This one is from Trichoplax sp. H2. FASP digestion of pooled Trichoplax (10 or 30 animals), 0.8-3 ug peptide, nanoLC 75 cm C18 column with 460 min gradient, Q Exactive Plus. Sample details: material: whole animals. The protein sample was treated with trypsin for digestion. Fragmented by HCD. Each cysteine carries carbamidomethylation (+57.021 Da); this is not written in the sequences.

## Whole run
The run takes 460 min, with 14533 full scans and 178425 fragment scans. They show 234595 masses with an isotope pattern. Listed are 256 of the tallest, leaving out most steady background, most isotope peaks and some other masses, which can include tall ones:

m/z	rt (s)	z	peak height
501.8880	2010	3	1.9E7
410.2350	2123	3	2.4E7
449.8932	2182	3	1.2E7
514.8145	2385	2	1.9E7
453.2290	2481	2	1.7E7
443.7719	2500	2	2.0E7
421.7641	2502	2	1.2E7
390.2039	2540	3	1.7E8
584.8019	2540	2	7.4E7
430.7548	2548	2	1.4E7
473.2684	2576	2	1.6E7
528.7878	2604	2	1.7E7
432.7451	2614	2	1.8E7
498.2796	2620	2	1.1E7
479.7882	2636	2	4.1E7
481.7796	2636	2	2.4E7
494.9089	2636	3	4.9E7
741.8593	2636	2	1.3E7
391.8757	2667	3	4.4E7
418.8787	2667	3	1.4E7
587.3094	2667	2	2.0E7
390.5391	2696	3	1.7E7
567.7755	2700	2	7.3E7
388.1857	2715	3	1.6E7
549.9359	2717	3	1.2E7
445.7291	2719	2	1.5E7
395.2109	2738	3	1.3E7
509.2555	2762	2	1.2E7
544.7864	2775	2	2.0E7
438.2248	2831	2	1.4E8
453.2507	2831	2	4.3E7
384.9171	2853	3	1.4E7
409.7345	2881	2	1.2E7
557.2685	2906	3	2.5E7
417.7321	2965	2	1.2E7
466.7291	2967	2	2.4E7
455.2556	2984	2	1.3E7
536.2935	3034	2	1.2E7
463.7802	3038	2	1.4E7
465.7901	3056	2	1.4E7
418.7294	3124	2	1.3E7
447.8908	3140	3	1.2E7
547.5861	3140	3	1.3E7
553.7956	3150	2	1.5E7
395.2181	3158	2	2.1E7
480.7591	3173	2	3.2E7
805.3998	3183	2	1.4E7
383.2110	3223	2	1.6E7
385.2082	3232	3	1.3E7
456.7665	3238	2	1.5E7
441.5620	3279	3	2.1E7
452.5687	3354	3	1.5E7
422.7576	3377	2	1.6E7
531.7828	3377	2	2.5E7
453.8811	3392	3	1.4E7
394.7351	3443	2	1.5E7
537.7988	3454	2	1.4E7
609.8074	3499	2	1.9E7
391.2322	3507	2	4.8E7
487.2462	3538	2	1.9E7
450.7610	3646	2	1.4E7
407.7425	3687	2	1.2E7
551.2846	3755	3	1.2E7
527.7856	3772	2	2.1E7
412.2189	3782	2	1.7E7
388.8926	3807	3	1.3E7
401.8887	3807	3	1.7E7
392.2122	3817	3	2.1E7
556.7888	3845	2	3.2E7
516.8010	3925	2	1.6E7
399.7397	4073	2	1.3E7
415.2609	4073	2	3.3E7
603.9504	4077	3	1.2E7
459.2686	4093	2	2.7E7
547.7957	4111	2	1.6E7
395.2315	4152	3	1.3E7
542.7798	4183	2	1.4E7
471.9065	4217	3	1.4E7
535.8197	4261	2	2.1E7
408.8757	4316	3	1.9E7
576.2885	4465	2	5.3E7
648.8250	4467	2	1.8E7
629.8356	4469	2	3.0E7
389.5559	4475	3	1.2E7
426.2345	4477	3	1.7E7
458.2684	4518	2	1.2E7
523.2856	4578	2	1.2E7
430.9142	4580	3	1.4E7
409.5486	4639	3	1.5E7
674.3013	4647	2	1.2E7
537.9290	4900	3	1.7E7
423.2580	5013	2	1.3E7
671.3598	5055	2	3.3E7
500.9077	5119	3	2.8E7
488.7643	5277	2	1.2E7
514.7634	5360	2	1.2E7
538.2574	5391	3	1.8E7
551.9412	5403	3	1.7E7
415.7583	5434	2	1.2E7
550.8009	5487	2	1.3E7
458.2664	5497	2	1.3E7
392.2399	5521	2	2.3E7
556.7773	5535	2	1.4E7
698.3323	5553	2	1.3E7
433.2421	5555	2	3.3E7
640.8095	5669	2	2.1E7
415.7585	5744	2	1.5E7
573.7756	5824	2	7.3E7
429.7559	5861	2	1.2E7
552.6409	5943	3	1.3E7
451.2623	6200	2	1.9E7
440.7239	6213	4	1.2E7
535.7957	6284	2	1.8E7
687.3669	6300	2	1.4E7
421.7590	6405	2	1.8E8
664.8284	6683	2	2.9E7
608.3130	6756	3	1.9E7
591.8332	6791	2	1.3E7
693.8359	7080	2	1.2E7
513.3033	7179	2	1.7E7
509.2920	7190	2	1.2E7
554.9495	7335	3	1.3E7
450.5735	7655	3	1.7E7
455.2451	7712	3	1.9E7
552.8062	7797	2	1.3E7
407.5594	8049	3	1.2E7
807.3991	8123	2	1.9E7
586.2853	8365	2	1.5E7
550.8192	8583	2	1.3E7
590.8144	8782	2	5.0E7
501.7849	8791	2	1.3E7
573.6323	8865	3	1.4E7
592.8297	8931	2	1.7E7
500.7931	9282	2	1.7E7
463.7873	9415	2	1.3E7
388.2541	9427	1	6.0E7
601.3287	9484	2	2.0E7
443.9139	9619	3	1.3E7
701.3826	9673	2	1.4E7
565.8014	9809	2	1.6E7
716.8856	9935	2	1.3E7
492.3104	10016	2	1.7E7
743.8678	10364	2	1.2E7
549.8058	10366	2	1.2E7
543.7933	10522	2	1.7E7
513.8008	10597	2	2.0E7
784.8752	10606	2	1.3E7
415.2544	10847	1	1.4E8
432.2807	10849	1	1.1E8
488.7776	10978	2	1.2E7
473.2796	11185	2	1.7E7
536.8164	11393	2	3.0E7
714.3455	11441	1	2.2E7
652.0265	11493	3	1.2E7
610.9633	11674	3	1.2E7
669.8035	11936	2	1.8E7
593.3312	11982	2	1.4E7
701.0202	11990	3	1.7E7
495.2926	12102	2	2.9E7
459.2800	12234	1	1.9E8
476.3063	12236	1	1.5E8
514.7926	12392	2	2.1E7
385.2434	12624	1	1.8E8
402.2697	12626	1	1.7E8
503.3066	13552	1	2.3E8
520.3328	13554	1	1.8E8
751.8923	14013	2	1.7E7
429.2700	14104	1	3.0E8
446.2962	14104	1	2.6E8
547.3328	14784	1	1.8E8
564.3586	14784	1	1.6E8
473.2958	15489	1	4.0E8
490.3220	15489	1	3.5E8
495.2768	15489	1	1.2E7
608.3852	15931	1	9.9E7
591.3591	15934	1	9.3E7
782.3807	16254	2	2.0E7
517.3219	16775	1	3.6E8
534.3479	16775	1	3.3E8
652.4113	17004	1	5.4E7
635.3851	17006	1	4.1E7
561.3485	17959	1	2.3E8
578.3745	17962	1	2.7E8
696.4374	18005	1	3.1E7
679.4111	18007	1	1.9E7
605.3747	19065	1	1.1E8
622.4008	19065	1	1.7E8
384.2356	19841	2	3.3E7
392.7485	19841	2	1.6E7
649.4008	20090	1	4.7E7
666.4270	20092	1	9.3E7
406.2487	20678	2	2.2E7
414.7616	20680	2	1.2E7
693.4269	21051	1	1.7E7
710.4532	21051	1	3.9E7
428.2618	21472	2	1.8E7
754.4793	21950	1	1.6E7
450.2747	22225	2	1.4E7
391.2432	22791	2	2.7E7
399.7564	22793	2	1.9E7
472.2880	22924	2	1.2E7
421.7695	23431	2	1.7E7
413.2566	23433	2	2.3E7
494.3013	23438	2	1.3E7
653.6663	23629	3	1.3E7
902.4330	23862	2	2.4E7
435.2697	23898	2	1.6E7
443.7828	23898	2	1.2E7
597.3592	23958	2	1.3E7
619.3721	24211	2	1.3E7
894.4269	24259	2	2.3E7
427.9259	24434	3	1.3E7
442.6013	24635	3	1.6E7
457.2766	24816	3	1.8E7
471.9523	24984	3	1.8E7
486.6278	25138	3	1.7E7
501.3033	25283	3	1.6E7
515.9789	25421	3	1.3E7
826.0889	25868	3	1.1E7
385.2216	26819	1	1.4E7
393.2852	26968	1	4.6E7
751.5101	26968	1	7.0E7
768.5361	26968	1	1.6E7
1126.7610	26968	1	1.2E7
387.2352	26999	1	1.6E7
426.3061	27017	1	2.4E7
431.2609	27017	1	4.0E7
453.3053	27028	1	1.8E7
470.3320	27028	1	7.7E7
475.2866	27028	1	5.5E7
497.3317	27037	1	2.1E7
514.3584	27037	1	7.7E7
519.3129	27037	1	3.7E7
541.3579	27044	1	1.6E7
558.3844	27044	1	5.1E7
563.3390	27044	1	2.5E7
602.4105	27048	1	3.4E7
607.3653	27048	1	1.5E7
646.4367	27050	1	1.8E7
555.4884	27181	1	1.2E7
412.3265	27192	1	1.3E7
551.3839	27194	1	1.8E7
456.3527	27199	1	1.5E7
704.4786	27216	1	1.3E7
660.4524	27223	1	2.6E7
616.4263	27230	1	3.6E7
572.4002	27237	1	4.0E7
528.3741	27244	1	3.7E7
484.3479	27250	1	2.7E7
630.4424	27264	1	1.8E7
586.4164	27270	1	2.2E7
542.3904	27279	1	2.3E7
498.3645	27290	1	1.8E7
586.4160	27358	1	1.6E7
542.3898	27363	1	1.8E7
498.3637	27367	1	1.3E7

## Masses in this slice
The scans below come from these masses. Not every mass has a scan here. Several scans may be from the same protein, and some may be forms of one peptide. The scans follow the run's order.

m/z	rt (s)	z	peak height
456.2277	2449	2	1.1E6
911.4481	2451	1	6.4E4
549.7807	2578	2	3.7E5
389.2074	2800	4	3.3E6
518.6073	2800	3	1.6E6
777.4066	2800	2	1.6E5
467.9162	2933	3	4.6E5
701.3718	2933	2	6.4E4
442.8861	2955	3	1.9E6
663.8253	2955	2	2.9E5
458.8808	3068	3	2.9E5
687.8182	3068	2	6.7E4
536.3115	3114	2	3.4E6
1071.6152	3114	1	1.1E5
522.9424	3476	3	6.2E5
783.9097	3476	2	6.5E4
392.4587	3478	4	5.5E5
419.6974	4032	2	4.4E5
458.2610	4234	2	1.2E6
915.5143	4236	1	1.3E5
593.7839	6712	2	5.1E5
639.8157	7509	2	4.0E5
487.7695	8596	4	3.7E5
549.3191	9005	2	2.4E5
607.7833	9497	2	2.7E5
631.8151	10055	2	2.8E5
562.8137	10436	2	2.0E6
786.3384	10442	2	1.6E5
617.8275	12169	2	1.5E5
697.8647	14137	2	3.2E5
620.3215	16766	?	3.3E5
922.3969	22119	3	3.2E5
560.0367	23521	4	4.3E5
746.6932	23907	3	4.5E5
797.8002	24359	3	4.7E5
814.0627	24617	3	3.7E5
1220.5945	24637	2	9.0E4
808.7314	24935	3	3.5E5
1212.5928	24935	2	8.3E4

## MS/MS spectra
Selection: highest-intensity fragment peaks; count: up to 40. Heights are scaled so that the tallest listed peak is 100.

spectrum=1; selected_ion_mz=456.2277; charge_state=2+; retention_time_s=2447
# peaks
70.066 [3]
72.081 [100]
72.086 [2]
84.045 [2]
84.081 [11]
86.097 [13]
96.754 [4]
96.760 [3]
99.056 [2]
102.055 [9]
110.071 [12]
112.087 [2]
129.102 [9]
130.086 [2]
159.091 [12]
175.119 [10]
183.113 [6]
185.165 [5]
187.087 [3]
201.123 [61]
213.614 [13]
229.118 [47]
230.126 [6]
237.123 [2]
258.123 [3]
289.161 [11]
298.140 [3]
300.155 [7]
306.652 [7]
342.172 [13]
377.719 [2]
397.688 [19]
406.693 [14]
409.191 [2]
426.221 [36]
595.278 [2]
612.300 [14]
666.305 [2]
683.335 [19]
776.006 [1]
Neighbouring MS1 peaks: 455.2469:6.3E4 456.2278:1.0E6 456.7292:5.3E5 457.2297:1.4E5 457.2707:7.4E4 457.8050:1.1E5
Fragment assignments: 72.081 V immonium, 84.045 E-H2O immonium, 102.055 E immonium, 110.071 H immonium, 112.087 R-NH3 immonium, 159.091 W immonium, 175.119 y_1, 201.123 a_2, 229.118 b_2, 258.123 int(AW), 289.161 y_2, 298.140 y_4-NH3++, 300.155 b_3, 306.652 y_4++, 342.172 y_5++, 397.688 y_6-H2O++, 406.693 y_6++, 409.191 y_3-NH3, 426.221 y_3, 595.278 y_4-NH3, 612.300 y_4, 666.305 y_5-NH3, 683.335 y_5
Best candidate: VEAWHNR
Chance of being right: 99%

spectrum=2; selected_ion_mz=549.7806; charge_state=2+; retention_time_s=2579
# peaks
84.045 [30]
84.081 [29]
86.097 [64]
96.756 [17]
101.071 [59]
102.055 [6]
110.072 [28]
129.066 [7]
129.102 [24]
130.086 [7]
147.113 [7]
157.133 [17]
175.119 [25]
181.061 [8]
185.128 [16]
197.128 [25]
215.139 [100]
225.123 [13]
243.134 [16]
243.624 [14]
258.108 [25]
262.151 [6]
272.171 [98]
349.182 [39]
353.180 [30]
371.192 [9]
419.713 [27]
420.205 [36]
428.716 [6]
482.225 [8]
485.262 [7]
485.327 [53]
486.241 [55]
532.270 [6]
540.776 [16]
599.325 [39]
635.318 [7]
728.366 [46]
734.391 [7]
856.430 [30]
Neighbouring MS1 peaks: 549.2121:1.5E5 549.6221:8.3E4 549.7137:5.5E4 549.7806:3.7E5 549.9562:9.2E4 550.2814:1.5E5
Fragment assignments: 84.045 E-H2O immonium, 86.097 L/I immonium, 101.071 Q immonium, 102.055 a_1, 110.072 H immonium, 175.119 y_1, 215.139 a_2, 225.123 b_2-H2O, 243.134 b_2, 243.624 y_4++, 258.108 int(QE), 262.151 y_2, 349.182 y_3, 353.180 b_3-H2O, 371.192 b_3, 419.713 y_7-H2O++, 420.205 y_7-NH3++, 428.716 y_7++, 482.225 b_4-H2O, 485.262 y_8++, 486.241 y_4, 540.776 precursor-H2O++, 599.325 y_5, 728.366 y_6, 856.430 y_7
Best candidate: EIQELHSSR
Chance of being right: 99%

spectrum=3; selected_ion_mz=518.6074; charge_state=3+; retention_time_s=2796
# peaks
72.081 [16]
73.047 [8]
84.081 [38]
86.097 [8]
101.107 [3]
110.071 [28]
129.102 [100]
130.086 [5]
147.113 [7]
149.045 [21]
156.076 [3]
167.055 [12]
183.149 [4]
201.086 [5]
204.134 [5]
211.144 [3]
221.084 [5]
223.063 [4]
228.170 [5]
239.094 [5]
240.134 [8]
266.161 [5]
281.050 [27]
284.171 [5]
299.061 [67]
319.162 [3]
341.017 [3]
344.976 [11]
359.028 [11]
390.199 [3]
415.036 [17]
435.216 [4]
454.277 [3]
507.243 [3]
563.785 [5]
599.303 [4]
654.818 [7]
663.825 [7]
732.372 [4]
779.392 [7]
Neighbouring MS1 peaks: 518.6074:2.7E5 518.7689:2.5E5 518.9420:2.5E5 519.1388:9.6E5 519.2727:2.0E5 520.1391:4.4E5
Fragment assignments: 72.081 V immonium, 84.081 K-NH3 immonium, 86.097 L/I immonium, 101.107 K immonium, 110.071 H immonium, 129.102 y_1-H2O, 130.086 y_1-NH3, 147.113 y_1, 211.144 b_2-NH3, 228.170 b_2, 266.161 y_2-H2O, 284.171 y_2, 435.216 y_7++, 454.277 y_4, 507.243 y_9++, 563.785 y_10++, 599.303 y_11++, 654.818 y_12-H2O++, 663.825 y_12++, 732.372 y_6
Best candidate: VKEALGSHYDVAHK
Chance of being right: 99%

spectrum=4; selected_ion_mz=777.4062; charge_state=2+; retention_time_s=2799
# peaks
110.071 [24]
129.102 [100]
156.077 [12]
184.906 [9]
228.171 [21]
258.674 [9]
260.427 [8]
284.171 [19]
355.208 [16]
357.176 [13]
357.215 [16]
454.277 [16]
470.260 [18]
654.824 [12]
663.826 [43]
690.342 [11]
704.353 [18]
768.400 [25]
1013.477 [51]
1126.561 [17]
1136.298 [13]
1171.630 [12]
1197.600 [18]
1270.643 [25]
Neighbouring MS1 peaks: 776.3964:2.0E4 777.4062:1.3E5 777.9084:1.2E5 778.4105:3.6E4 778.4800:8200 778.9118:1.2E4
Same neutral mass as scan 3, at another charge and at about the same time. Recurring here: that scan's b_2, y_2, y_4 and y_12++.
Fragment assignments: 110.071 H immonium, 129.102 y_1-H2O, 228.171 b_2, 284.171 y_2, 355.208 y_3, 357.215 b_3, 454.277 y_4, 654.824 y_12-H2O++, 663.826 y_12++, 704.353 b_13++, 768.400 precursor-H2O++, 1013.477 y_9, 1126.561 y_10, 1197.600 y_11, 1270.643 b_12
Best candidate: VKEALGSHYDVAHK
Chance of being right: 99%

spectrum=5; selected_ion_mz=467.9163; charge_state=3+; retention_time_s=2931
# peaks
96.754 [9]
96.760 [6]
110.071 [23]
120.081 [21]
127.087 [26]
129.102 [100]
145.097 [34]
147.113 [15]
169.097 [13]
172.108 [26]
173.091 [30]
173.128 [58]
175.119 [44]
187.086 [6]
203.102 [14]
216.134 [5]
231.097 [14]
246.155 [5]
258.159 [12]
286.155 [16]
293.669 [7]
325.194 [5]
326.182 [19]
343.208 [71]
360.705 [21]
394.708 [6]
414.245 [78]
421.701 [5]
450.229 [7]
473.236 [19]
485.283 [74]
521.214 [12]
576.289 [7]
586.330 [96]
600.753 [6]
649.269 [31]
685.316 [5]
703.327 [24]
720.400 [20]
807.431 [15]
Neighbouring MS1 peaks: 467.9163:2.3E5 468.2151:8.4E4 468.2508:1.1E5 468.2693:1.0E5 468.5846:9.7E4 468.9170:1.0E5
Fragment assignments: 145.097 int(TA-CO), 169.097 int(AP), 172.108 y_3++, 173.091 int(TA), 175.119 y_1, 203.102 a_2, 216.134 int(KS), 231.097 b_2, 246.155 y_2, 293.669 y_6++, 326.182 y_3-NH3, 343.208 y_3, 414.245 y_4, 450.229 b_9-H2O++, 485.283 y_5, 586.330 y_6, 685.316 b_7-H2O, 703.327 b_7
Best candidate: TEKSEAGITAAPAR
Chance of being right: 99%

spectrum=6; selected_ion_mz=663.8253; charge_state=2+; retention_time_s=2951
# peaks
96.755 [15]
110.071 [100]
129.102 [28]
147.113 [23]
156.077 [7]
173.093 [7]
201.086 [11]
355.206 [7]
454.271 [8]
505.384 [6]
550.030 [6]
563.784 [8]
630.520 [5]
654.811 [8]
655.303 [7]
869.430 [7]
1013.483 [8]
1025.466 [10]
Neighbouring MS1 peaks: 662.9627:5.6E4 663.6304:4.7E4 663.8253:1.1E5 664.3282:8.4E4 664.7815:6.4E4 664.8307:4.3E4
Compared with scan 4, the neutral mass is about 227.16 Da lighter. The peaks in common include scan 4's y_3, y_4 and y_9.
Fragment assignments: 110.071 H immonium, 129.102 y_1-H2O, 147.113 y_1, 173.093 a_2, 201.086 b_2, 355.206 y_3, 454.271 y_4, 563.784 y_10++, 654.811 precursor-H2O++, 655.303 precursor-NH3++, 869.430 y_7, 1013.483 y_9, 1025.466 b_10-H2O
Best candidate: EALGSHYDVAHK
Chance of being right: 99%

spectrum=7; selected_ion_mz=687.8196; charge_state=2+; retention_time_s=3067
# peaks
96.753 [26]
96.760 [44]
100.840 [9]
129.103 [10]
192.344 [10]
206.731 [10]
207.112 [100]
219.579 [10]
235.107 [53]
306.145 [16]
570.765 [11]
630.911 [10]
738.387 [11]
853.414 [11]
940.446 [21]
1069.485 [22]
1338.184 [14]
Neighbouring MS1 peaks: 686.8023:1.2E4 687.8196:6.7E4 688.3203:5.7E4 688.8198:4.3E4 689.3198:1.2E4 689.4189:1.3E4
Fragment assignments: 207.112 a_2, 235.107 b_2, 306.145 b_3, 570.765 y_10++, 738.387 y_6, 853.414 y_7, 940.446 y_8, 1069.485 y_9
Best candidate: SFAESDASNKYR
Chance of being right: 90%

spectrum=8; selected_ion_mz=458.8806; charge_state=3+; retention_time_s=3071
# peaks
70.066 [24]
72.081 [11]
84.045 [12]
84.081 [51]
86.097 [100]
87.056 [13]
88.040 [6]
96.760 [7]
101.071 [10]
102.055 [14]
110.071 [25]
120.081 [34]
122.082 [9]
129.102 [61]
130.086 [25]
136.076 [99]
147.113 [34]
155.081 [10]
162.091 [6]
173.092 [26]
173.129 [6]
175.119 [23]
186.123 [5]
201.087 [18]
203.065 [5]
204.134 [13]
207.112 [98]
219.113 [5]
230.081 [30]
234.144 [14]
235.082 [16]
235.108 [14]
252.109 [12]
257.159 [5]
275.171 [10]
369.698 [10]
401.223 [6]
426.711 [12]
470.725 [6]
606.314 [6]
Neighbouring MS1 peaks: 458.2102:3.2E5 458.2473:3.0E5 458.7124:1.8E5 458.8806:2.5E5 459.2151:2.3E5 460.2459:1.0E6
Fragment assignments: 84.045 E-H2O immonium, 84.081 K-NH3 immonium, 87.056 N immonium, 88.040 D immonium, 102.055 E immonium, 120.081 F immonium, 136.076 Y immonium, 175.119 y_1, 207.112 a_2, 235.108 b_2, 369.698 y_6++, 470.725 y_8++
Best candidate: SFAESDASNKYR
Chance of being right: 90%

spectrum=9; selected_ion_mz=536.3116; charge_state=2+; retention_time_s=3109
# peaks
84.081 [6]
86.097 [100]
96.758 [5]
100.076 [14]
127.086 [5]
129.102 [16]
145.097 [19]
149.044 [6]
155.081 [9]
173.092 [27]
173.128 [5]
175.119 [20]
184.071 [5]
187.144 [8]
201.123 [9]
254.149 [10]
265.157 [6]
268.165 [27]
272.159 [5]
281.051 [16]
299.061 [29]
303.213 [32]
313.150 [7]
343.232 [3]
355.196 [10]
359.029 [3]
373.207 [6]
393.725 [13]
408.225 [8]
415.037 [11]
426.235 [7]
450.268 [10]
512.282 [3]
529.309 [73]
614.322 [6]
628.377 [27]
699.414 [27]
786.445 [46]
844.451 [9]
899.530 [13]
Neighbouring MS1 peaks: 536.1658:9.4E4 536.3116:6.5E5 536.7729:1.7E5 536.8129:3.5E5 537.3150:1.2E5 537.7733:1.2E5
Fragment assignments: 84.081 K-NH3 immonium, 86.097 L/I immonium, 145.097 a_2, 155.081 b_2-H2O, 173.092 b_2, 173.128 int(LS-CO), 175.119 y_1, 201.123 int(LS), 254.149 int(LSA-H2O), 268.165 b_3-H2O, 272.159 int(LSA), 303.213 y_2, 355.196 b_4-H2O, 373.207 b_4, 393.725 y_7++, 426.235 b_5-H2O, 450.268 y_8++, 512.282 y_4-NH3, 529.309 y_4, 628.377 y_5, 699.414 y_6, 786.445 y_7, 899.530 y_8
Best candidate: ATLSAVPEKR
Chance of being right: 99%

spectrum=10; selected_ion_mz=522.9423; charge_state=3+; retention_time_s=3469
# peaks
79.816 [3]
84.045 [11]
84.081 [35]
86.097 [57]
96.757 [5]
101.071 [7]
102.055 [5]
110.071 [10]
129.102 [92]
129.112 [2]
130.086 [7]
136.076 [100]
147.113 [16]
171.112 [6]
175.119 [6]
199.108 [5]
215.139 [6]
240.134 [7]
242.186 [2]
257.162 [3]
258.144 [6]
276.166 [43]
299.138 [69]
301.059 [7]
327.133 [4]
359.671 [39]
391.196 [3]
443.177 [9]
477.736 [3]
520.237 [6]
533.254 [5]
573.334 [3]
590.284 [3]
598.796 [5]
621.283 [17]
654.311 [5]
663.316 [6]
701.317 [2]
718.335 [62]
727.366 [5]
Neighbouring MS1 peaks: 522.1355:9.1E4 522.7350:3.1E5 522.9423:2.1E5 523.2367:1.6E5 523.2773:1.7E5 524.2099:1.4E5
Fragment assignments: 84.045 E-H2O immonium, 84.081 K-NH3 immonium, 86.097 L/I immonium, 101.071 Q immonium, 102.055 E immonium, 110.071 H immonium, 129.102 y_1-H2O, 130.086 y_1-NH3, 147.113 y_1, 242.186 b_2, 257.162 y_2-H2O, 258.144 y_2-NH3, 477.736 y_8++, 573.334 y_5, 590.284 b_10++, 598.796 y_10++, 654.311 y_11-H2O++, 663.316 y_11++, 727.366 y_12++
Best candidate: LKELEDHEANIQK
Chance of being right: 99%

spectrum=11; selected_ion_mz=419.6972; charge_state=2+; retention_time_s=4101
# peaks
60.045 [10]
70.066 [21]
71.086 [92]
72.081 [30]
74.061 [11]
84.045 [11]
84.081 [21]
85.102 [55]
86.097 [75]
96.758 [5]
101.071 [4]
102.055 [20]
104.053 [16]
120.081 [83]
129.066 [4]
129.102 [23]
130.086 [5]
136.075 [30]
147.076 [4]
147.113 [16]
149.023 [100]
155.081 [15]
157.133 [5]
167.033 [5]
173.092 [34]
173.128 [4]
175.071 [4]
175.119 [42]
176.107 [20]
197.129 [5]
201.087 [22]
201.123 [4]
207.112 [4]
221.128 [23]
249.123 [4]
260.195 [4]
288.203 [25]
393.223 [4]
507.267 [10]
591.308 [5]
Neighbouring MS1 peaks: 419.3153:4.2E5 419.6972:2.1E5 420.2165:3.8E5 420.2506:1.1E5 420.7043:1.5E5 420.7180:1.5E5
Fragment assignments: 84.045 E-H2O immonium, 102.055 E immonium, 104.053 M immonium, 120.081 F immonium, 173.092 a_2, 175.119 y_1, 201.087 b_2, 393.223 y_3, 507.267 y_4
Best candidate: AEMNAFR
Chance of being right: 95%

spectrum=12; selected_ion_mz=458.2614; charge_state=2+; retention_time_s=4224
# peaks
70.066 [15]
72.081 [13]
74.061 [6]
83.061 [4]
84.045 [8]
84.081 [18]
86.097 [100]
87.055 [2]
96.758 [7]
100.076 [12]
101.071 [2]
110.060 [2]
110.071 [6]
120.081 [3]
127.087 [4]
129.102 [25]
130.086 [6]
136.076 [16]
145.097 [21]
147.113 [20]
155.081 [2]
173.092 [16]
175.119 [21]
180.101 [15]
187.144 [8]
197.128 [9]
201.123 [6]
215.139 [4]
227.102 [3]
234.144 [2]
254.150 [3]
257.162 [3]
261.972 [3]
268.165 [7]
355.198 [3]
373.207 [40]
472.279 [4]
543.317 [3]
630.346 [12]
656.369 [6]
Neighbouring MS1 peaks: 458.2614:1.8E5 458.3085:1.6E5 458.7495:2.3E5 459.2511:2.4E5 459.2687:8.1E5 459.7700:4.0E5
Compared with scan 9, this peptide measures about 156.10 Da lighter. The peaks in common include that scan's b_2 and b_4. Moved by the same mass: scan 9's y_2 to 147.113 (y_1 here), y_5 to 472.279 (y_4 here), y_7 to 630.346 (y_6 here).
Fragment assignments: 70.066 P immonium, 72.081 V immonium, 74.061 T immonium, 84.045 E-H2O immonium, 84.081 K-NH3 immonium, 86.097 L/I immonium, 129.102 y_1-H2O, 130.086 y_1-NH3, 145.097 a_2, 147.113 y_1, 155.081 b_2-H2O, 173.092 b_2, 187.144 int(TL-CO), 197.128 int(VP), 201.123 int(LS), 215.139 int(TL), 227.102 int(PE), 268.165 b_3-H2O, 355.198 b_4-H2O, 373.207 b_4, 472.279 y_4, 543.317 b_6, 630.346 y_6
Best candidate: ATLSAVPEK
Chance of being right: 99%

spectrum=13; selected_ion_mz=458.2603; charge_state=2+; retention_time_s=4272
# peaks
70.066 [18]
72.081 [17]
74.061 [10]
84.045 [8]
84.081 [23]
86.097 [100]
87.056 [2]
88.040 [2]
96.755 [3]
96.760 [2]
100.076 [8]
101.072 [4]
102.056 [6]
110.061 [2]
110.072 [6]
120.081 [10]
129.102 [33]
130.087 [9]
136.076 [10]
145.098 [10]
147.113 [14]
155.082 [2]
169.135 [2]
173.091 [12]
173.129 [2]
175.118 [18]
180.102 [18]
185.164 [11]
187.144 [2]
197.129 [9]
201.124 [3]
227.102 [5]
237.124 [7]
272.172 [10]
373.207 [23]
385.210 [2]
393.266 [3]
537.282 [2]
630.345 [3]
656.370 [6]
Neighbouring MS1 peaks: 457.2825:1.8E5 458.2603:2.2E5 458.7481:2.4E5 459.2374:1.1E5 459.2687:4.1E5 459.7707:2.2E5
The same precursor as scan 12. Shared peaks include that scan's b_2, b_4, y_1 and y_6.
Fragment assignments: 70.066 P immonium, 72.081 V immonium, 74.061 T immonium, 84.045 E-H2O immonium, 84.081 K-NH3 immonium, 86.097 L/I immonium, 102.056 E immonium, 129.102 y_1-H2O, 130.087 y_1-NH3, 145.098 a_2, 147.113 y_1, 155.082 b_2-H2O, 169.135 int(VP-CO), 173.091 b_2, 173.129 int(LS-CO), 197.129 int(VP), 201.124 int(LS), 227.102 int(PE), 373.207 b_4, 630.345 y_6
Best candidate: ATLSAVPEK
Chance of being right: 95%

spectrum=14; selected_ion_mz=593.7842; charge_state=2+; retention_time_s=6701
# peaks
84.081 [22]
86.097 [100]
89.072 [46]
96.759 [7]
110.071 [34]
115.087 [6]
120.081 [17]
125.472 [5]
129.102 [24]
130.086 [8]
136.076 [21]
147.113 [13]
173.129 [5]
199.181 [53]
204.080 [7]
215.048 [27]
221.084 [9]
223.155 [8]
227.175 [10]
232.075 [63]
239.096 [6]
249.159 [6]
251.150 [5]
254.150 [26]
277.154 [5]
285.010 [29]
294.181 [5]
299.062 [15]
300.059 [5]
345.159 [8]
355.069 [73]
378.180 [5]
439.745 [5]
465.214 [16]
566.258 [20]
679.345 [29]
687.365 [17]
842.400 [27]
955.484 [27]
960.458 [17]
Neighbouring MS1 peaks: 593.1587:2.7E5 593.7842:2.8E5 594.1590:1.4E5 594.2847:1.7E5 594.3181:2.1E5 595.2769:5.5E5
Fragment assignments: 84.081 K-NH3 immonium, 86.097 L/I immonium, 129.102 y_1-H2O, 130.086 y_1-NH3, 136.076 Y immonium, 147.113 y_1, 204.080 a_2, 232.075 b_2, 249.159 int(LY-CO), 277.154 int(LY), 345.159 b_3, 378.180 y_3, 465.214 y_4, 566.258 y_5, 679.345 y_6, 842.400 y_7, 955.484 y_8
Best candidate: ACLYLTSCAK
Chance of being right: 99%

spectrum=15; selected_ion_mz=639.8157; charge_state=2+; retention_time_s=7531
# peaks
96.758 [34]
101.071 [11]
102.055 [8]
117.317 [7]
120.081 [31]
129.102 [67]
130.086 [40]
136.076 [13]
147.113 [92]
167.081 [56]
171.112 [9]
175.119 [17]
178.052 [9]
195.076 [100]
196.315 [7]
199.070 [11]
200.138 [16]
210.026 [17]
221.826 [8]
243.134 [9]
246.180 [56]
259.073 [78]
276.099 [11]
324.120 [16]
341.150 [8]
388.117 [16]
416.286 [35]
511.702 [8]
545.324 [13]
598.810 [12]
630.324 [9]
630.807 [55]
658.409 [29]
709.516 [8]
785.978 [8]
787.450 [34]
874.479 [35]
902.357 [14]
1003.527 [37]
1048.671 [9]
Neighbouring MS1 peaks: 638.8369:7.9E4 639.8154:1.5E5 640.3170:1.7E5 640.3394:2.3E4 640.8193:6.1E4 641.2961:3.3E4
Fragment assignments: 101.071 a_1, 102.055 E immonium, 129.102 y_1-H2O, 130.086 y_1-NH3, 147.113 y_1, 171.112 int(GI), 243.134 int(EI), 246.180 y_2, 259.073 b_2-NH3, 276.099 b_2, 388.117 b_3-NH3, 416.286 y_4, 545.324 y_5, 630.807 precursor-H2O++, 658.409 y_6, 787.450 y_7, 874.479 y_8, 902.357 b_8-H2O, 1003.527 y_9
Best candidate: QM[+15.9949]ESEIEGIVK
Chance of being right: 99%

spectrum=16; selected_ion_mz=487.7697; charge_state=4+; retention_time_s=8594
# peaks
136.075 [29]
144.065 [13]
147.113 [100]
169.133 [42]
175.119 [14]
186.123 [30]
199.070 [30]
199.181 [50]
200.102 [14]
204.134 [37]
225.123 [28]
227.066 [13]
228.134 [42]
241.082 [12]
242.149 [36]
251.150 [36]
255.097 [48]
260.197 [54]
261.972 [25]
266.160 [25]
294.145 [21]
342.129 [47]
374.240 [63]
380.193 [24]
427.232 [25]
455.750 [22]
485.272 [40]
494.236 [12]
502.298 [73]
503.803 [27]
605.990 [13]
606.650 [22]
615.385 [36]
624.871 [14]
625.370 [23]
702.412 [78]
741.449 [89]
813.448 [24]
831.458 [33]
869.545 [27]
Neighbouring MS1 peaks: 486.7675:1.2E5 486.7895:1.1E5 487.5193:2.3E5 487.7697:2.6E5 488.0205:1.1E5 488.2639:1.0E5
Fragment assignments: 147.113 y_1, 225.123 b_2-NH3, 242.149 b_2, 260.197 y_2, 380.193 int(ELH), 427.232 y_15++++, 503.803 y_9++, 624.871 y_11++, 625.370 y_11++ 13C, 741.449 y_7, 869.545 y_8
Best candidate: LQEDNVELHKPALEALK selected as M+1
Chance of being right: 90%

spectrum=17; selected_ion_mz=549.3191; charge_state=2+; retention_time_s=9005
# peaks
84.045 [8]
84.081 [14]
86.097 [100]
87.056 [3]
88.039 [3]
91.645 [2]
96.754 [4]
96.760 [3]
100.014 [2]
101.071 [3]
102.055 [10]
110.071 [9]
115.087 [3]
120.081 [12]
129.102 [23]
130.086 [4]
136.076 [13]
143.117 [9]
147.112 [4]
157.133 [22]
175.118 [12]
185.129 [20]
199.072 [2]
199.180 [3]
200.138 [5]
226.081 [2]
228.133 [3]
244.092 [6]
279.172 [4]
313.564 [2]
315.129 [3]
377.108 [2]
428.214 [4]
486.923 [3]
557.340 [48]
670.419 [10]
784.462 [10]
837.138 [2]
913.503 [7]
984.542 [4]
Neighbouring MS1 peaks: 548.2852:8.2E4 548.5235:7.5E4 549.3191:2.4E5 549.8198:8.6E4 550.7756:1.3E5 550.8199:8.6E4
Fragment assignments: 84.045 E-H2O immonium, 86.097 L/I immonium, 87.056 N immonium, 102.055 E immonium, 157.133 a_2, 175.118 y_1, 185.129 b_2, 200.138 int(NL-CO), 226.081 int(EN-H2O), 228.133 int(NL), 244.092 int(EN), 279.172 y_5++, 315.129 int(AEN), 428.214 b_4, 557.340 y_5, 670.419 y_6, 784.462 y_7, 913.503 y_8, 984.542 y_9
Best candidate: IAENLPTAIR
Chance of being right: 99%

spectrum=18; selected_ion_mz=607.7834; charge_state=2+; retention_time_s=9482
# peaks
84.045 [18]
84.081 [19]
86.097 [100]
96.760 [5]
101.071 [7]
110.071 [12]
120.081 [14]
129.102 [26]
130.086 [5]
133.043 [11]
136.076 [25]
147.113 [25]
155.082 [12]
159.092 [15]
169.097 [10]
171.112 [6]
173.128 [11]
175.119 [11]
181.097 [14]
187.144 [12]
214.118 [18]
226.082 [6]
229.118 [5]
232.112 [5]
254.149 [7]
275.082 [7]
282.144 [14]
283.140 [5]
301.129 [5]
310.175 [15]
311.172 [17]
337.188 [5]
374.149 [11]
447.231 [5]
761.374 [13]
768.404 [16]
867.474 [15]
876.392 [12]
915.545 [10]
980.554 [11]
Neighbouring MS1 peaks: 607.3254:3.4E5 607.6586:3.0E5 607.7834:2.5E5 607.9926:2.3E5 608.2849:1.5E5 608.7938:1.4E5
Fragment assignments: 84.045 a_1, 84.081 K-NH3 immonium, 86.097 L/I immonium, 101.071 Q immonium, 110.071 H immonium, 129.102 y_1-H2O, 130.086 y_1-NH3, 136.076 Y immonium, 147.113 y_1, 159.092 W immonium, 226.082 b_2, 229.118 int(ID), 301.129 int(HY), 310.175 y_2, 311.172 a_3, 447.231 y_3, 761.374 y_5, 876.392 y_6
Best candidate: [-17.0265]-QNIDWQHYK
Chance of being right: 99%

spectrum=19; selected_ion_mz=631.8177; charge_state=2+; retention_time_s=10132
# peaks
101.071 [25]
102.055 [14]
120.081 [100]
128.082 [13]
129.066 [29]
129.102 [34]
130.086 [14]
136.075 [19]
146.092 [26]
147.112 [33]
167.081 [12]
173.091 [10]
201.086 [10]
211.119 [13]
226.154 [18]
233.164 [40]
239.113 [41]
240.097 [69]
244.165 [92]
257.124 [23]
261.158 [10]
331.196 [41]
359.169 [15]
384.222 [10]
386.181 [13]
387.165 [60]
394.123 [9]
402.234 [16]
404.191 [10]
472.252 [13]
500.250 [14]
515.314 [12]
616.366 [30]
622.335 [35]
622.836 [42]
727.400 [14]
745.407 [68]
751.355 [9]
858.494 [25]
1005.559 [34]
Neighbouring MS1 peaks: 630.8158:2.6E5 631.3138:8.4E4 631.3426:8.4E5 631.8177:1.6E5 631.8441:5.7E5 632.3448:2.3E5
Fragment assignments: 101.071 a_1, 102.055 E immonium, 129.102 y_1-H2O, 130.086 y_1-NH3, 147.112 y_1
Best candidate: QMESEIEGIVK
Chance of being right: 60%

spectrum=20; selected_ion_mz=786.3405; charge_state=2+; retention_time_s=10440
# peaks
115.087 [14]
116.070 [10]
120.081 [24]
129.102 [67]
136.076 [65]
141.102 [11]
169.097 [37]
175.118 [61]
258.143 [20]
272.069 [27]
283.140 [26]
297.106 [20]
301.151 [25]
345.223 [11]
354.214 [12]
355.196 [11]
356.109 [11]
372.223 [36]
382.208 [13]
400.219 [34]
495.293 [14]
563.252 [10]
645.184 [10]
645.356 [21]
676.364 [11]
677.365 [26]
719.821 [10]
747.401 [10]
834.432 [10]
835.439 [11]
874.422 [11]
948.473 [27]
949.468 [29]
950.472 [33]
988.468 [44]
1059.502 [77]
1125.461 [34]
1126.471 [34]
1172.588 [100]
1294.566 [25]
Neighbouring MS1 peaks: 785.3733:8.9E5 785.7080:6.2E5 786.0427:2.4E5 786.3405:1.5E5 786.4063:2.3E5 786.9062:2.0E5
Fragment assignments: 120.081 F immonium, 136.076 Y immonium, 272.069 b_2, 297.106 y_2, 645.184 b_5, 719.821 b_11++
Best candidate: [-17.0265]-QCEEDLKNFKYD
Chance of being right: 90%
Looks chimeric with: AATGVLANNDDELIR, 2+, precursor 786.40. Ions: 175.118 y_1, 301.151 b_4, 400.219 b_5, 645.356 y_5, 874.422 y_7, 988.468 y_8, 1059.502 y_9, 1172.588 y_10

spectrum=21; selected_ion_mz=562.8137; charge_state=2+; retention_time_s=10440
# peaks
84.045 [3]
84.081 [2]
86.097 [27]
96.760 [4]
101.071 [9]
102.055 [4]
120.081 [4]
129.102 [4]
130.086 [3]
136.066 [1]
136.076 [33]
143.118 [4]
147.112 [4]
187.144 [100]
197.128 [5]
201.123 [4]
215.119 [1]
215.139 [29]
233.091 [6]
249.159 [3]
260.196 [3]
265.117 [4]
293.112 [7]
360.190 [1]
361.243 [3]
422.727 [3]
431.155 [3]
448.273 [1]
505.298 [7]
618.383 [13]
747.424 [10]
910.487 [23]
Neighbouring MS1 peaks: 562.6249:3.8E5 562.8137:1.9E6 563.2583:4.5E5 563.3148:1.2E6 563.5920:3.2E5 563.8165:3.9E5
Fragment assignments: 84.045 E-H2O immonium, 84.081 K-NH3 immonium, 86.097 L/I immonium, 102.055 E immonium, 129.102 y_1-H2O, 130.086 y_1-NH3, 136.076 Y immonium, 147.112 y_1, 187.144 a_2, 197.128 b_2-H2O, 215.139 b_2, 260.196 y_2, 265.117 int(YE-CO), 293.112 int(YE), 360.190 b_3-H2O, 361.243 y_3, 448.273 y_4, 505.298 y_5, 618.383 y_6, 747.424 y_7, 910.487 y_8
Best candidate: TLYELGSTLK
Chance of being right: 99%

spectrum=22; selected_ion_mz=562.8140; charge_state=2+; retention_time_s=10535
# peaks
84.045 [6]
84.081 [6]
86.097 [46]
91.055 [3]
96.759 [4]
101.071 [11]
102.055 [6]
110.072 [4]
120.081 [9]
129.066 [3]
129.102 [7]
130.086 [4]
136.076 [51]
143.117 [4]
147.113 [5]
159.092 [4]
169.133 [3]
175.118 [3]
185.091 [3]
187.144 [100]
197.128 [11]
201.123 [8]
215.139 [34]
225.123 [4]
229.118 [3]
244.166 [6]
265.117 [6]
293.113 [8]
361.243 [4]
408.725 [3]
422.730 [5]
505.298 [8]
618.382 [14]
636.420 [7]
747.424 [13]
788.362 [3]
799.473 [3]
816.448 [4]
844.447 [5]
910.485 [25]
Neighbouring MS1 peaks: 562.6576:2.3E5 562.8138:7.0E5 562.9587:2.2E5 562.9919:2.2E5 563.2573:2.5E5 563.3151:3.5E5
Same precursor as scan 21, but 2 min later. The peaks in common include scan 21's b_2, y_1, y_3, y_5, y_6, y_7 and y_8.
Fragment assignments: 84.045 E-H2O immonium, 84.081 K-NH3 immonium, 86.097 L/I immonium, 102.055 E immonium, 129.102 y_1-H2O, 130.086 y_1-NH3, 136.076 Y immonium, 147.113 y_1, 187.144 a_2, 197.128 b_2-H2O, 215.139 b_2, 265.117 int(YE-CO), 293.113 int(YE), 361.243 y_3, 505.298 y_5, 618.382 y_6, 747.424 y_7, 910.485 y_8
Best candidate: TLYELGSTLK
Chance of being right: 99%

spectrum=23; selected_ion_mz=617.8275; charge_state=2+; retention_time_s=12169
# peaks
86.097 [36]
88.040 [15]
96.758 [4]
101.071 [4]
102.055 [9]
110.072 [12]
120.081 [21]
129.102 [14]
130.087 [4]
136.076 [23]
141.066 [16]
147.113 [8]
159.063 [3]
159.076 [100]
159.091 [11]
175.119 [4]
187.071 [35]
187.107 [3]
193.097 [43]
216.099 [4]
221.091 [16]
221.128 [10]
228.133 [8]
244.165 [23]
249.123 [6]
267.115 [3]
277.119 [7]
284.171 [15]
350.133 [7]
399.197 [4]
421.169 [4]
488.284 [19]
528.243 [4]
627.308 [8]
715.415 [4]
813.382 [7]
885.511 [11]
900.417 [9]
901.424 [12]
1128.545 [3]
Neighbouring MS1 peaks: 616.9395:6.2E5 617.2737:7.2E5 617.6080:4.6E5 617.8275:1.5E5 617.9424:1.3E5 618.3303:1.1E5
Fragment assignments: 101.071 Q immonium, 102.055 E immonium, 120.081 F immonium, 129.102 y_1-H2O, 130.087 y_1-NH3, 136.076 Y immonium, 147.113 y_1, 193.097 a_2, 221.091 b_2, 244.165 y_2, 350.133 b_3, 421.169 b_4, 488.284 y_4, 715.415 y_6, 885.511 y_8
Best candidate: GYEAVQVPFPK
Chance of being right: 99%
Looks chimeric with: DADGNTFEVSWVEDHK, 3+, precursor 616.94. Ions: 187.071 b_2, 284.171 y_2, 399.197 y_3, 528.243 y_4, 627.308 y_5, 813.382 y_6, 900.417 y_7

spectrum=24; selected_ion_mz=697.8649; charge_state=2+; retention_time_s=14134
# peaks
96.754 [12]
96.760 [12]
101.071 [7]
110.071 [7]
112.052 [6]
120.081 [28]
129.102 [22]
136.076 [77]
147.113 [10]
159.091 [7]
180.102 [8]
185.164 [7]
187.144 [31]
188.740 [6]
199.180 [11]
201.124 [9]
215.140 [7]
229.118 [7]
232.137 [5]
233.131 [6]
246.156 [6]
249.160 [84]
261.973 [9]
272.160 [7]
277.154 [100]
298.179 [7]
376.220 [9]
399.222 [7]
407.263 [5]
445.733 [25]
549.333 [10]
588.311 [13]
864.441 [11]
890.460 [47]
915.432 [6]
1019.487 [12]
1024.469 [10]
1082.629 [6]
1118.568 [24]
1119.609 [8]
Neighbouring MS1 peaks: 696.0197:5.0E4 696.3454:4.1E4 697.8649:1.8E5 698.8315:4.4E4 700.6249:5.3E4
Fragment assignments: 120.081 F immonium, 129.102 y_1-H2O, 136.076 Y immonium, 147.113 y_1, 201.124 int(VE-CO), 229.118 int(VE), 249.160 a_2, 277.154 b_2, 376.220 b_3, 407.263 y_3, 445.733 y_8++, 549.333 y_5, 890.460 y_8, 1019.487 y_9, 1118.568 y_10
Best candidate: YLVEPEDAAFLK
Chance of being right: 99%

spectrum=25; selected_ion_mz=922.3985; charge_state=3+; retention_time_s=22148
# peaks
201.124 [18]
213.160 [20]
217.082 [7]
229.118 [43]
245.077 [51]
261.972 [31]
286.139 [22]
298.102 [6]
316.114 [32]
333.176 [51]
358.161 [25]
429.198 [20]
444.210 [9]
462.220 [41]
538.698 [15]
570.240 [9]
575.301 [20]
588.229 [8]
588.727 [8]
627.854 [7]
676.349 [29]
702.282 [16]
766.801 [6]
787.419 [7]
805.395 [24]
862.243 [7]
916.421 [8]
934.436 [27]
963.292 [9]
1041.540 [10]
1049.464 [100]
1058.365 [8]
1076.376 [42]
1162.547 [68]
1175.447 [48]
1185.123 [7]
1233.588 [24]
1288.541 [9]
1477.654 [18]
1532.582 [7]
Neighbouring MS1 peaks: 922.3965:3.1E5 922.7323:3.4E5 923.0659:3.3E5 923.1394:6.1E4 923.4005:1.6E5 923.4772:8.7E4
Fragment assignments: nothing assigned
Best candidate: unidentified

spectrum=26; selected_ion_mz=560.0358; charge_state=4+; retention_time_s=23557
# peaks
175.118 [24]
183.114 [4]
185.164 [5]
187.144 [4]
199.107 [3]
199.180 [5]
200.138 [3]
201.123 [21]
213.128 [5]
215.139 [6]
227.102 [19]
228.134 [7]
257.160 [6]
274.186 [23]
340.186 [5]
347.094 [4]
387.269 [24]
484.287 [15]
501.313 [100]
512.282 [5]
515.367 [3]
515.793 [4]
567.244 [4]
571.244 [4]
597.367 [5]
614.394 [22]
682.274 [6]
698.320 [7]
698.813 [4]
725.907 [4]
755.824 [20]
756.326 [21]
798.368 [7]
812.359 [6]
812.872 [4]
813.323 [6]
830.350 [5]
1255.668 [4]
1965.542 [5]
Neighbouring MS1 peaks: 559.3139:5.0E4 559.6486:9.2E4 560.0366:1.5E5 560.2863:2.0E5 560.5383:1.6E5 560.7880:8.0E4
Fragment assignments: 175.118 y_1, 199.107 int(PE-CO), 200.138 int(LN-CO), 227.102 int(PE), 228.134 int(LN), 257.160 y_2-NH3, 274.186 y_2, 340.186 int(PEI), 387.269 y_3, 484.287 y_4-NH3, 501.313 y_4, 567.244 b_5, 597.367 y_5-NH3, 614.394 y_5, 682.274 b_6, 698.320 b_12++, 755.824 b_13++, 756.326 b_13++ 13C, 812.359 b_14++, 813.323 b_7
Best candidate: VSNHEDMKPEIDDLLNLVR
Chance of being right: 99%

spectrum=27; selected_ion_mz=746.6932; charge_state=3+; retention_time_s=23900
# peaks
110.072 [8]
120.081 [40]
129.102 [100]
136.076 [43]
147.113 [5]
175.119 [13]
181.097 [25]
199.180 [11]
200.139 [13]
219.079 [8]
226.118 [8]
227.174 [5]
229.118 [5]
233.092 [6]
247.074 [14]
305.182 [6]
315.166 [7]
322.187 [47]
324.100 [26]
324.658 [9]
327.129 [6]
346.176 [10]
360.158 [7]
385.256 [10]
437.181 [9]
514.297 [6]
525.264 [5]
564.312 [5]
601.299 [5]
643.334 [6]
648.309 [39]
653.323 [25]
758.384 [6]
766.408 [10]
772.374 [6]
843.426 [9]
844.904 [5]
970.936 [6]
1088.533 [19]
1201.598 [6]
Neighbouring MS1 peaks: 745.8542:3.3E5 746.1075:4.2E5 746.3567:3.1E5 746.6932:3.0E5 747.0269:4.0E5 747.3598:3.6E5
Fragment assignments: 110.072 H immonium, 120.081 F immonium, 136.076 Y immonium, 175.119 y_1, 324.100 b_2, 437.181 b_3, 564.312 y_4, 601.299 y_10++, 758.384 y_6, 844.904 y_15++, 1088.533 y_9, 1201.598 y_10
Best candidate: YCLLGSVEDIGSWGHEFIR
Chance of being right: 90%
Looks chimeric with: LDKTDADFVDVIHSDADTFLLGAGYGTK, 4+, precursor 746.87. Ions: 147.113 y_1, 229.118 b_2, 305.182 y_3, 525.264 y_5, 653.323 y_7, 766.408 y_8

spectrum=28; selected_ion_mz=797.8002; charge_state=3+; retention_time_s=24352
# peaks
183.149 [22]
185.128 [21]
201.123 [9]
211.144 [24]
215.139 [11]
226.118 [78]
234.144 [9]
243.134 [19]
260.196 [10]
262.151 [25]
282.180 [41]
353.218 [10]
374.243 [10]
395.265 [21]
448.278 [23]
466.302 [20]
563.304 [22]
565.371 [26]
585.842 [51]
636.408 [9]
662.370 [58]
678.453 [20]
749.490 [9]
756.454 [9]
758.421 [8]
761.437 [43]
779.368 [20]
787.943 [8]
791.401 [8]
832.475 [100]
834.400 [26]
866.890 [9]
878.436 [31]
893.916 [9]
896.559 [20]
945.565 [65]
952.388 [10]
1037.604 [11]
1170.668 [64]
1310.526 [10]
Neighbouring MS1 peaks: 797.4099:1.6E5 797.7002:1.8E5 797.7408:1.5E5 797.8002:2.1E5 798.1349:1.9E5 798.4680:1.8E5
Fragment assignments: 183.149 int(IP-CO), 185.128 b_2, 201.123 int(LS), 211.144 int(IP), 215.139 int(TL), 226.118 int(PQ), 234.144 y_2, 282.180 b_3, 395.265 b_4, 448.278 y_4, 466.302 b_5, 563.304 y_5, 565.371 int(PLALGL), 585.842 y_11++, 636.408 b_7, 662.370 y_6, 749.490 b_8, 761.437 y_7, 832.475 y_8, 945.565 y_9, 1170.668 y_11
Best candidate: AIPLALGLLSASNPQLAVVDTLSK
Chance of being right: 99%

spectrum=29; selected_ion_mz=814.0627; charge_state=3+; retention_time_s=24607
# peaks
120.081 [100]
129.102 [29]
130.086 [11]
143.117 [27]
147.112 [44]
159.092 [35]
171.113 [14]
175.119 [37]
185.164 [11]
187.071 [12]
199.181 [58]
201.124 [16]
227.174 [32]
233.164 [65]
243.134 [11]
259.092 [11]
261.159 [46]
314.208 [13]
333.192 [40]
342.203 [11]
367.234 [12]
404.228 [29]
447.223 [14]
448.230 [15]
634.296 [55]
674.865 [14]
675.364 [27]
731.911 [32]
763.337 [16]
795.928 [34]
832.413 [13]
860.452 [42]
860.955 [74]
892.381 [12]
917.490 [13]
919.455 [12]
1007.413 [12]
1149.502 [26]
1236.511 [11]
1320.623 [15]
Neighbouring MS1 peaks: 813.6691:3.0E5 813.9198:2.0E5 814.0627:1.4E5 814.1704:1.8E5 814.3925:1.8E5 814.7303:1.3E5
Fragment assignments: 120.081 F immonium, 175.119 y_1, 233.164 a_2, 261.159 b_2, 314.208 int(IIS), 342.203 int(DII), 447.223 b_4, 448.230 y_3, 634.296 y_5, 763.337 y_6, 892.381 y_7, 1007.413 y_8, 1236.511 y_10
Best candidate: FLADIISILAM[+15.9949]TQDEEGECLR
Chance of being right: 90%

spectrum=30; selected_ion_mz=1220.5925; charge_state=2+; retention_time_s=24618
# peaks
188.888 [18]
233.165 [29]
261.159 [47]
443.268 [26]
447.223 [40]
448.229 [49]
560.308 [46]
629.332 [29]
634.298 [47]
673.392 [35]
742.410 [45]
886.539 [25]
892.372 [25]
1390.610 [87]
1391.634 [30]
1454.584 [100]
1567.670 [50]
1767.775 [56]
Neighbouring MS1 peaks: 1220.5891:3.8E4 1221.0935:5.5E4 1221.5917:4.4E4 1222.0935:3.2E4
Same neutral mass as scan 29, at another charge and at about the same time. Recurring here: that scan's b_2, b_4, y_3, y_5 and y_7.
Fragment assignments: 233.165 a_2, 261.159 b_2, 447.223 b_4, 448.229 y_3, 560.308 b_5, 634.298 y_5, 673.392 b_6, 742.410 b_7-H2O, 892.372 y_7, 1454.584 y_12, 1567.670 y_13, 1767.775 y_15
Best candidate: FLADIISILAM[+15.9949]TQDEEGECLR
Chance of being right: 90%

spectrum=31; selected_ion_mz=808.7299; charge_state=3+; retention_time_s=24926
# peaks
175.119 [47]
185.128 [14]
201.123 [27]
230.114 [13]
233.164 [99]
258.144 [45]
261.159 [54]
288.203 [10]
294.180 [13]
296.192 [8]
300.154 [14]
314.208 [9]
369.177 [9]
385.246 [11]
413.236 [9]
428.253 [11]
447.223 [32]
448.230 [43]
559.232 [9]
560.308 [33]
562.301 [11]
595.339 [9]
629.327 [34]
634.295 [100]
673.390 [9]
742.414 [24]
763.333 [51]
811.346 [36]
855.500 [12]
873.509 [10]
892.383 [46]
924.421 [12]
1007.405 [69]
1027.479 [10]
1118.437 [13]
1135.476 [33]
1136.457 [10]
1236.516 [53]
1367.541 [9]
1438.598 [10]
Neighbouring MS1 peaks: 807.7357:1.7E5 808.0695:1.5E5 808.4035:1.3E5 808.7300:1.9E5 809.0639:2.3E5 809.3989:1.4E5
Compared with scan 29, this peptide measures about 16.00 Da lighter. Shared peaks include that scan's b_4, y_1, y_3, y_5, y_6, y_7, y_8 and y_10.
Fragment assignments: 175.119 y_1, 185.128 int(LA), 201.123 int(IS), 230.114 int(TQ), 233.164 a_2, 261.159 b_2, 288.203 y_2, 300.154 int(LAD), 314.208 int(IIS), 385.246 int(SILA), 413.236 int(LADI), 447.223 b_4, 448.230 y_3, 559.232 y_9-H2O++, 560.308 b_5, 634.295 y_5, 673.390 b_6, 742.414 b_7-H2O, 763.333 y_6, 855.500 b_8-H2O, 873.509 b_8, 892.383 y_7, 924.421 y_16-NH3++, 1007.405 y_8, 1118.437 y_9-NH3, 1135.476 y_9, 1236.516 y_10, 1367.541 y_11, 1438.598 y_12
Best candidate: FLADIISILAMTQDEEGECLR
Chance of being right: 99%

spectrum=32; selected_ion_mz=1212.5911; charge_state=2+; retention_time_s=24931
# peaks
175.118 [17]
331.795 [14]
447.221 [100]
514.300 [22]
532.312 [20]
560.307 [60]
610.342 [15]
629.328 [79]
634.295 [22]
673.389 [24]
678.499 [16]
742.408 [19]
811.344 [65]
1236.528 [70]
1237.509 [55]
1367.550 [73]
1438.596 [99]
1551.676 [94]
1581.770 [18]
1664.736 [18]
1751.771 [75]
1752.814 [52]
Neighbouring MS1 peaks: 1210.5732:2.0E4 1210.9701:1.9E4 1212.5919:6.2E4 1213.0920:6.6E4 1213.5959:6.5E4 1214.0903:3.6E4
Same neutral mass as scan 31, in a different charge state and at about the same time. Recurring here: that scan's b_4, b_5, b_6, y_1, y_5, y_10, y_11 and y_12.
Fragment assignments: 175.118 y_1, 447.221 b_4, 532.312 a_5, 560.307 b_5, 634.295 y_5, 673.389 b_6, 742.408 b_7-H2O, 1236.528 y_10, 1367.550 y_11, 1438.596 y_12, 1551.676 y_13, 1664.736 y_14, 1751.771 y_15
Best candidate: FLADIISILAMTQDEEGECLR
Chance of being right: 99%

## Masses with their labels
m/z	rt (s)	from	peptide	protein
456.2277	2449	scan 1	VEAWHNR	glutathione transferase (B3S535)
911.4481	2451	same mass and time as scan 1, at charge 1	VEAWHNR	glutathione transferase (B3S535)
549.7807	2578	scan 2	EIQELHSSR	Pinin (B3S6G1)
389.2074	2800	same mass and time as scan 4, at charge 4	VKEALGSHYDVAHK	glutathione transferase (B3S535)
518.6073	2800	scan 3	VKEALGSHYDVAHK	glutathione transferase (B3S535)
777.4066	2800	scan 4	VKEALGSHYDVAHK	glutathione transferase (B3S535)
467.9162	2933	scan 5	TEKSEAGITAAPAR	AP complex subunit sigma (B3S7S0)
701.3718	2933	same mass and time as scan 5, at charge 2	TEKSEAGITAAPAR	AP complex subunit sigma (B3S7S0)
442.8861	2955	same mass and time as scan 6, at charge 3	EALGSHYDVAHK	glutathione transferase (B3S535)
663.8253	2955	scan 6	EALGSHYDVAHK	glutathione transferase (B3S535)
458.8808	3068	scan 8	SFAESDASNKYR	Pinin (B3S6G1)
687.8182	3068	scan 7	SFAESDASNKYR	Pinin (B3S6G1)
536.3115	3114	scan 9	ATLSAVPEKR	ATP synthase subunit d, mitochondrial (B3SCZ7)
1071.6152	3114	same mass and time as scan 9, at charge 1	ATLSAVPEKR	ATP synthase subunit d, mitochondrial (B3SCZ7)
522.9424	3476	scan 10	LKELEDHEANIQK	Pinin (B3S6G1)
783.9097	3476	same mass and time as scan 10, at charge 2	LKELEDHEANIQK	Pinin (B3S6G1)
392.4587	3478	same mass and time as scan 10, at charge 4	LKELEDHEANIQK	Pinin (B3S6G1)
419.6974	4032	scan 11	AEMNAFR	ATP synthase subunit d, mitochondrial (B3SCZ7)
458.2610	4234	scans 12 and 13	ATLSAVPEK	ATP synthase subunit d, mitochondrial (B3SCZ7)
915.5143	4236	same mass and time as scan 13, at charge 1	ATLSAVPEK	ATP synthase subunit d, mitochondrial (B3SCZ7)
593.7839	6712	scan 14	ACLYLTSCAK	26S proteasome non-ATPase regulatory subunit 2 (B3RL38)
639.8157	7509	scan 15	QM[+15.9949]ESEIEGIVK	ATP synthase subunit d, mitochondrial (B3SCZ7)
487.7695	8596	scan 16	LQEDNVELHKPALEALK selected as M+1	26S proteasome non-ATPase regulatory subunit 2 (B3RL38)
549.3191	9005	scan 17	IAENLPTAIR	ATP synthase subunit d, mitochondrial (B3SCZ7)
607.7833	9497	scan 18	[-17.0265]-QNIDWQHYK	ATP synthase subunit d, mitochondrial (B3SCZ7)
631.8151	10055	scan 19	QMESEIEGIVK (uncertain)	ATP synthase subunit d, mitochondrial (B3SCZ7), if the peptide is right
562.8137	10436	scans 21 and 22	TLYELGSTLK	glutathione transferase (B3S535)
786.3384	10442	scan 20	[-17.0265]-QCEEDLKNFKYD	ATP synthase subunit d, mitochondrial (B3SCZ7)
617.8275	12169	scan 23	GYEAVQVPFPK	ATP synthase subunit d, mitochondrial (B3SCZ7)
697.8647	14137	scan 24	YLVEPEDAAFLK	26S proteasome non-ATPase regulatory subunit 2 (B3RL38)
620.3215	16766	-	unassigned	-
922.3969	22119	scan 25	unassigned	-
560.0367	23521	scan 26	VSNHEDMKPEIDDLLNLVR	26S proteasome non-ATPase regulatory subunit 2 (B3RL38)
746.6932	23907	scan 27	YCLLGSVEDIGSWGHEFIR	26S proteasome non-ATPase regulatory subunit 2 (B3RL38)
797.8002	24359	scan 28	AIPLALGLLSASNPQLAVVDTLSK	26S proteasome non-ATPase regulatory subunit 2 (B3RL38)
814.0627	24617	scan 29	FLADIISILAM[+15.9949]TQDEEGECLR	26S proteasome non-ATPase regulatory subunit 2 (B3RL38)
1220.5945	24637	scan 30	FLADIISILAM[+15.9949]TQDEEGECLR	26S proteasome non-ATPase regulatory subunit 2 (B3RL38)
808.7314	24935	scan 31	FLADIISILAMTQDEEGECLR	26S proteasome non-ATPase regulatory subunit 2 (B3RL38)
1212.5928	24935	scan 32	FLADIISILAMTQDEEGECLR	26S proteasome non-ATPase regulatory subunit 2 (B3RL38)

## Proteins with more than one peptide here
- Scans 1, 3, 4, 6, 21 and 22: 4 peptides of glutathione transferase (TRIADDRAFT_38086, B3S535, Trichoplax adhaerens). These scans cover residues 193-223 of its 232 residues.
- Scans 2, 7, 8 and 10: 3 peptides of Pinin (TRIADDRAFT_59793, B3S6G1, Trichoplax adhaerens). These scans cover residues 51-62 and 261-282 of its 378 residues.
- Scans 9, 11, 12, 13, 15, 17, 18, 20 and 23: 8 peptides of ATP synthase subunit d, mitochondrial (TRIADDRAFT_36784, B3SCZ7, Trichoplax adhaerens). These scans cover residues 14-30, 38-56, 71-81, 94-104 and 144-155 of its 155 residues. Scan 19 may belong here too.
- Scans 14, 16, 24, 26, 27, 28, 29, 30, 31 and 32: 7 peptides of 26S proteasome non-ATPase regulatory subunit 2 (TRIADDRAFT_36957, B3RL38, Trichoplax adhaerens). These scans cover residues 6-22, 64-103, 117-135, 175-196 and 633-656 of its 852 residues.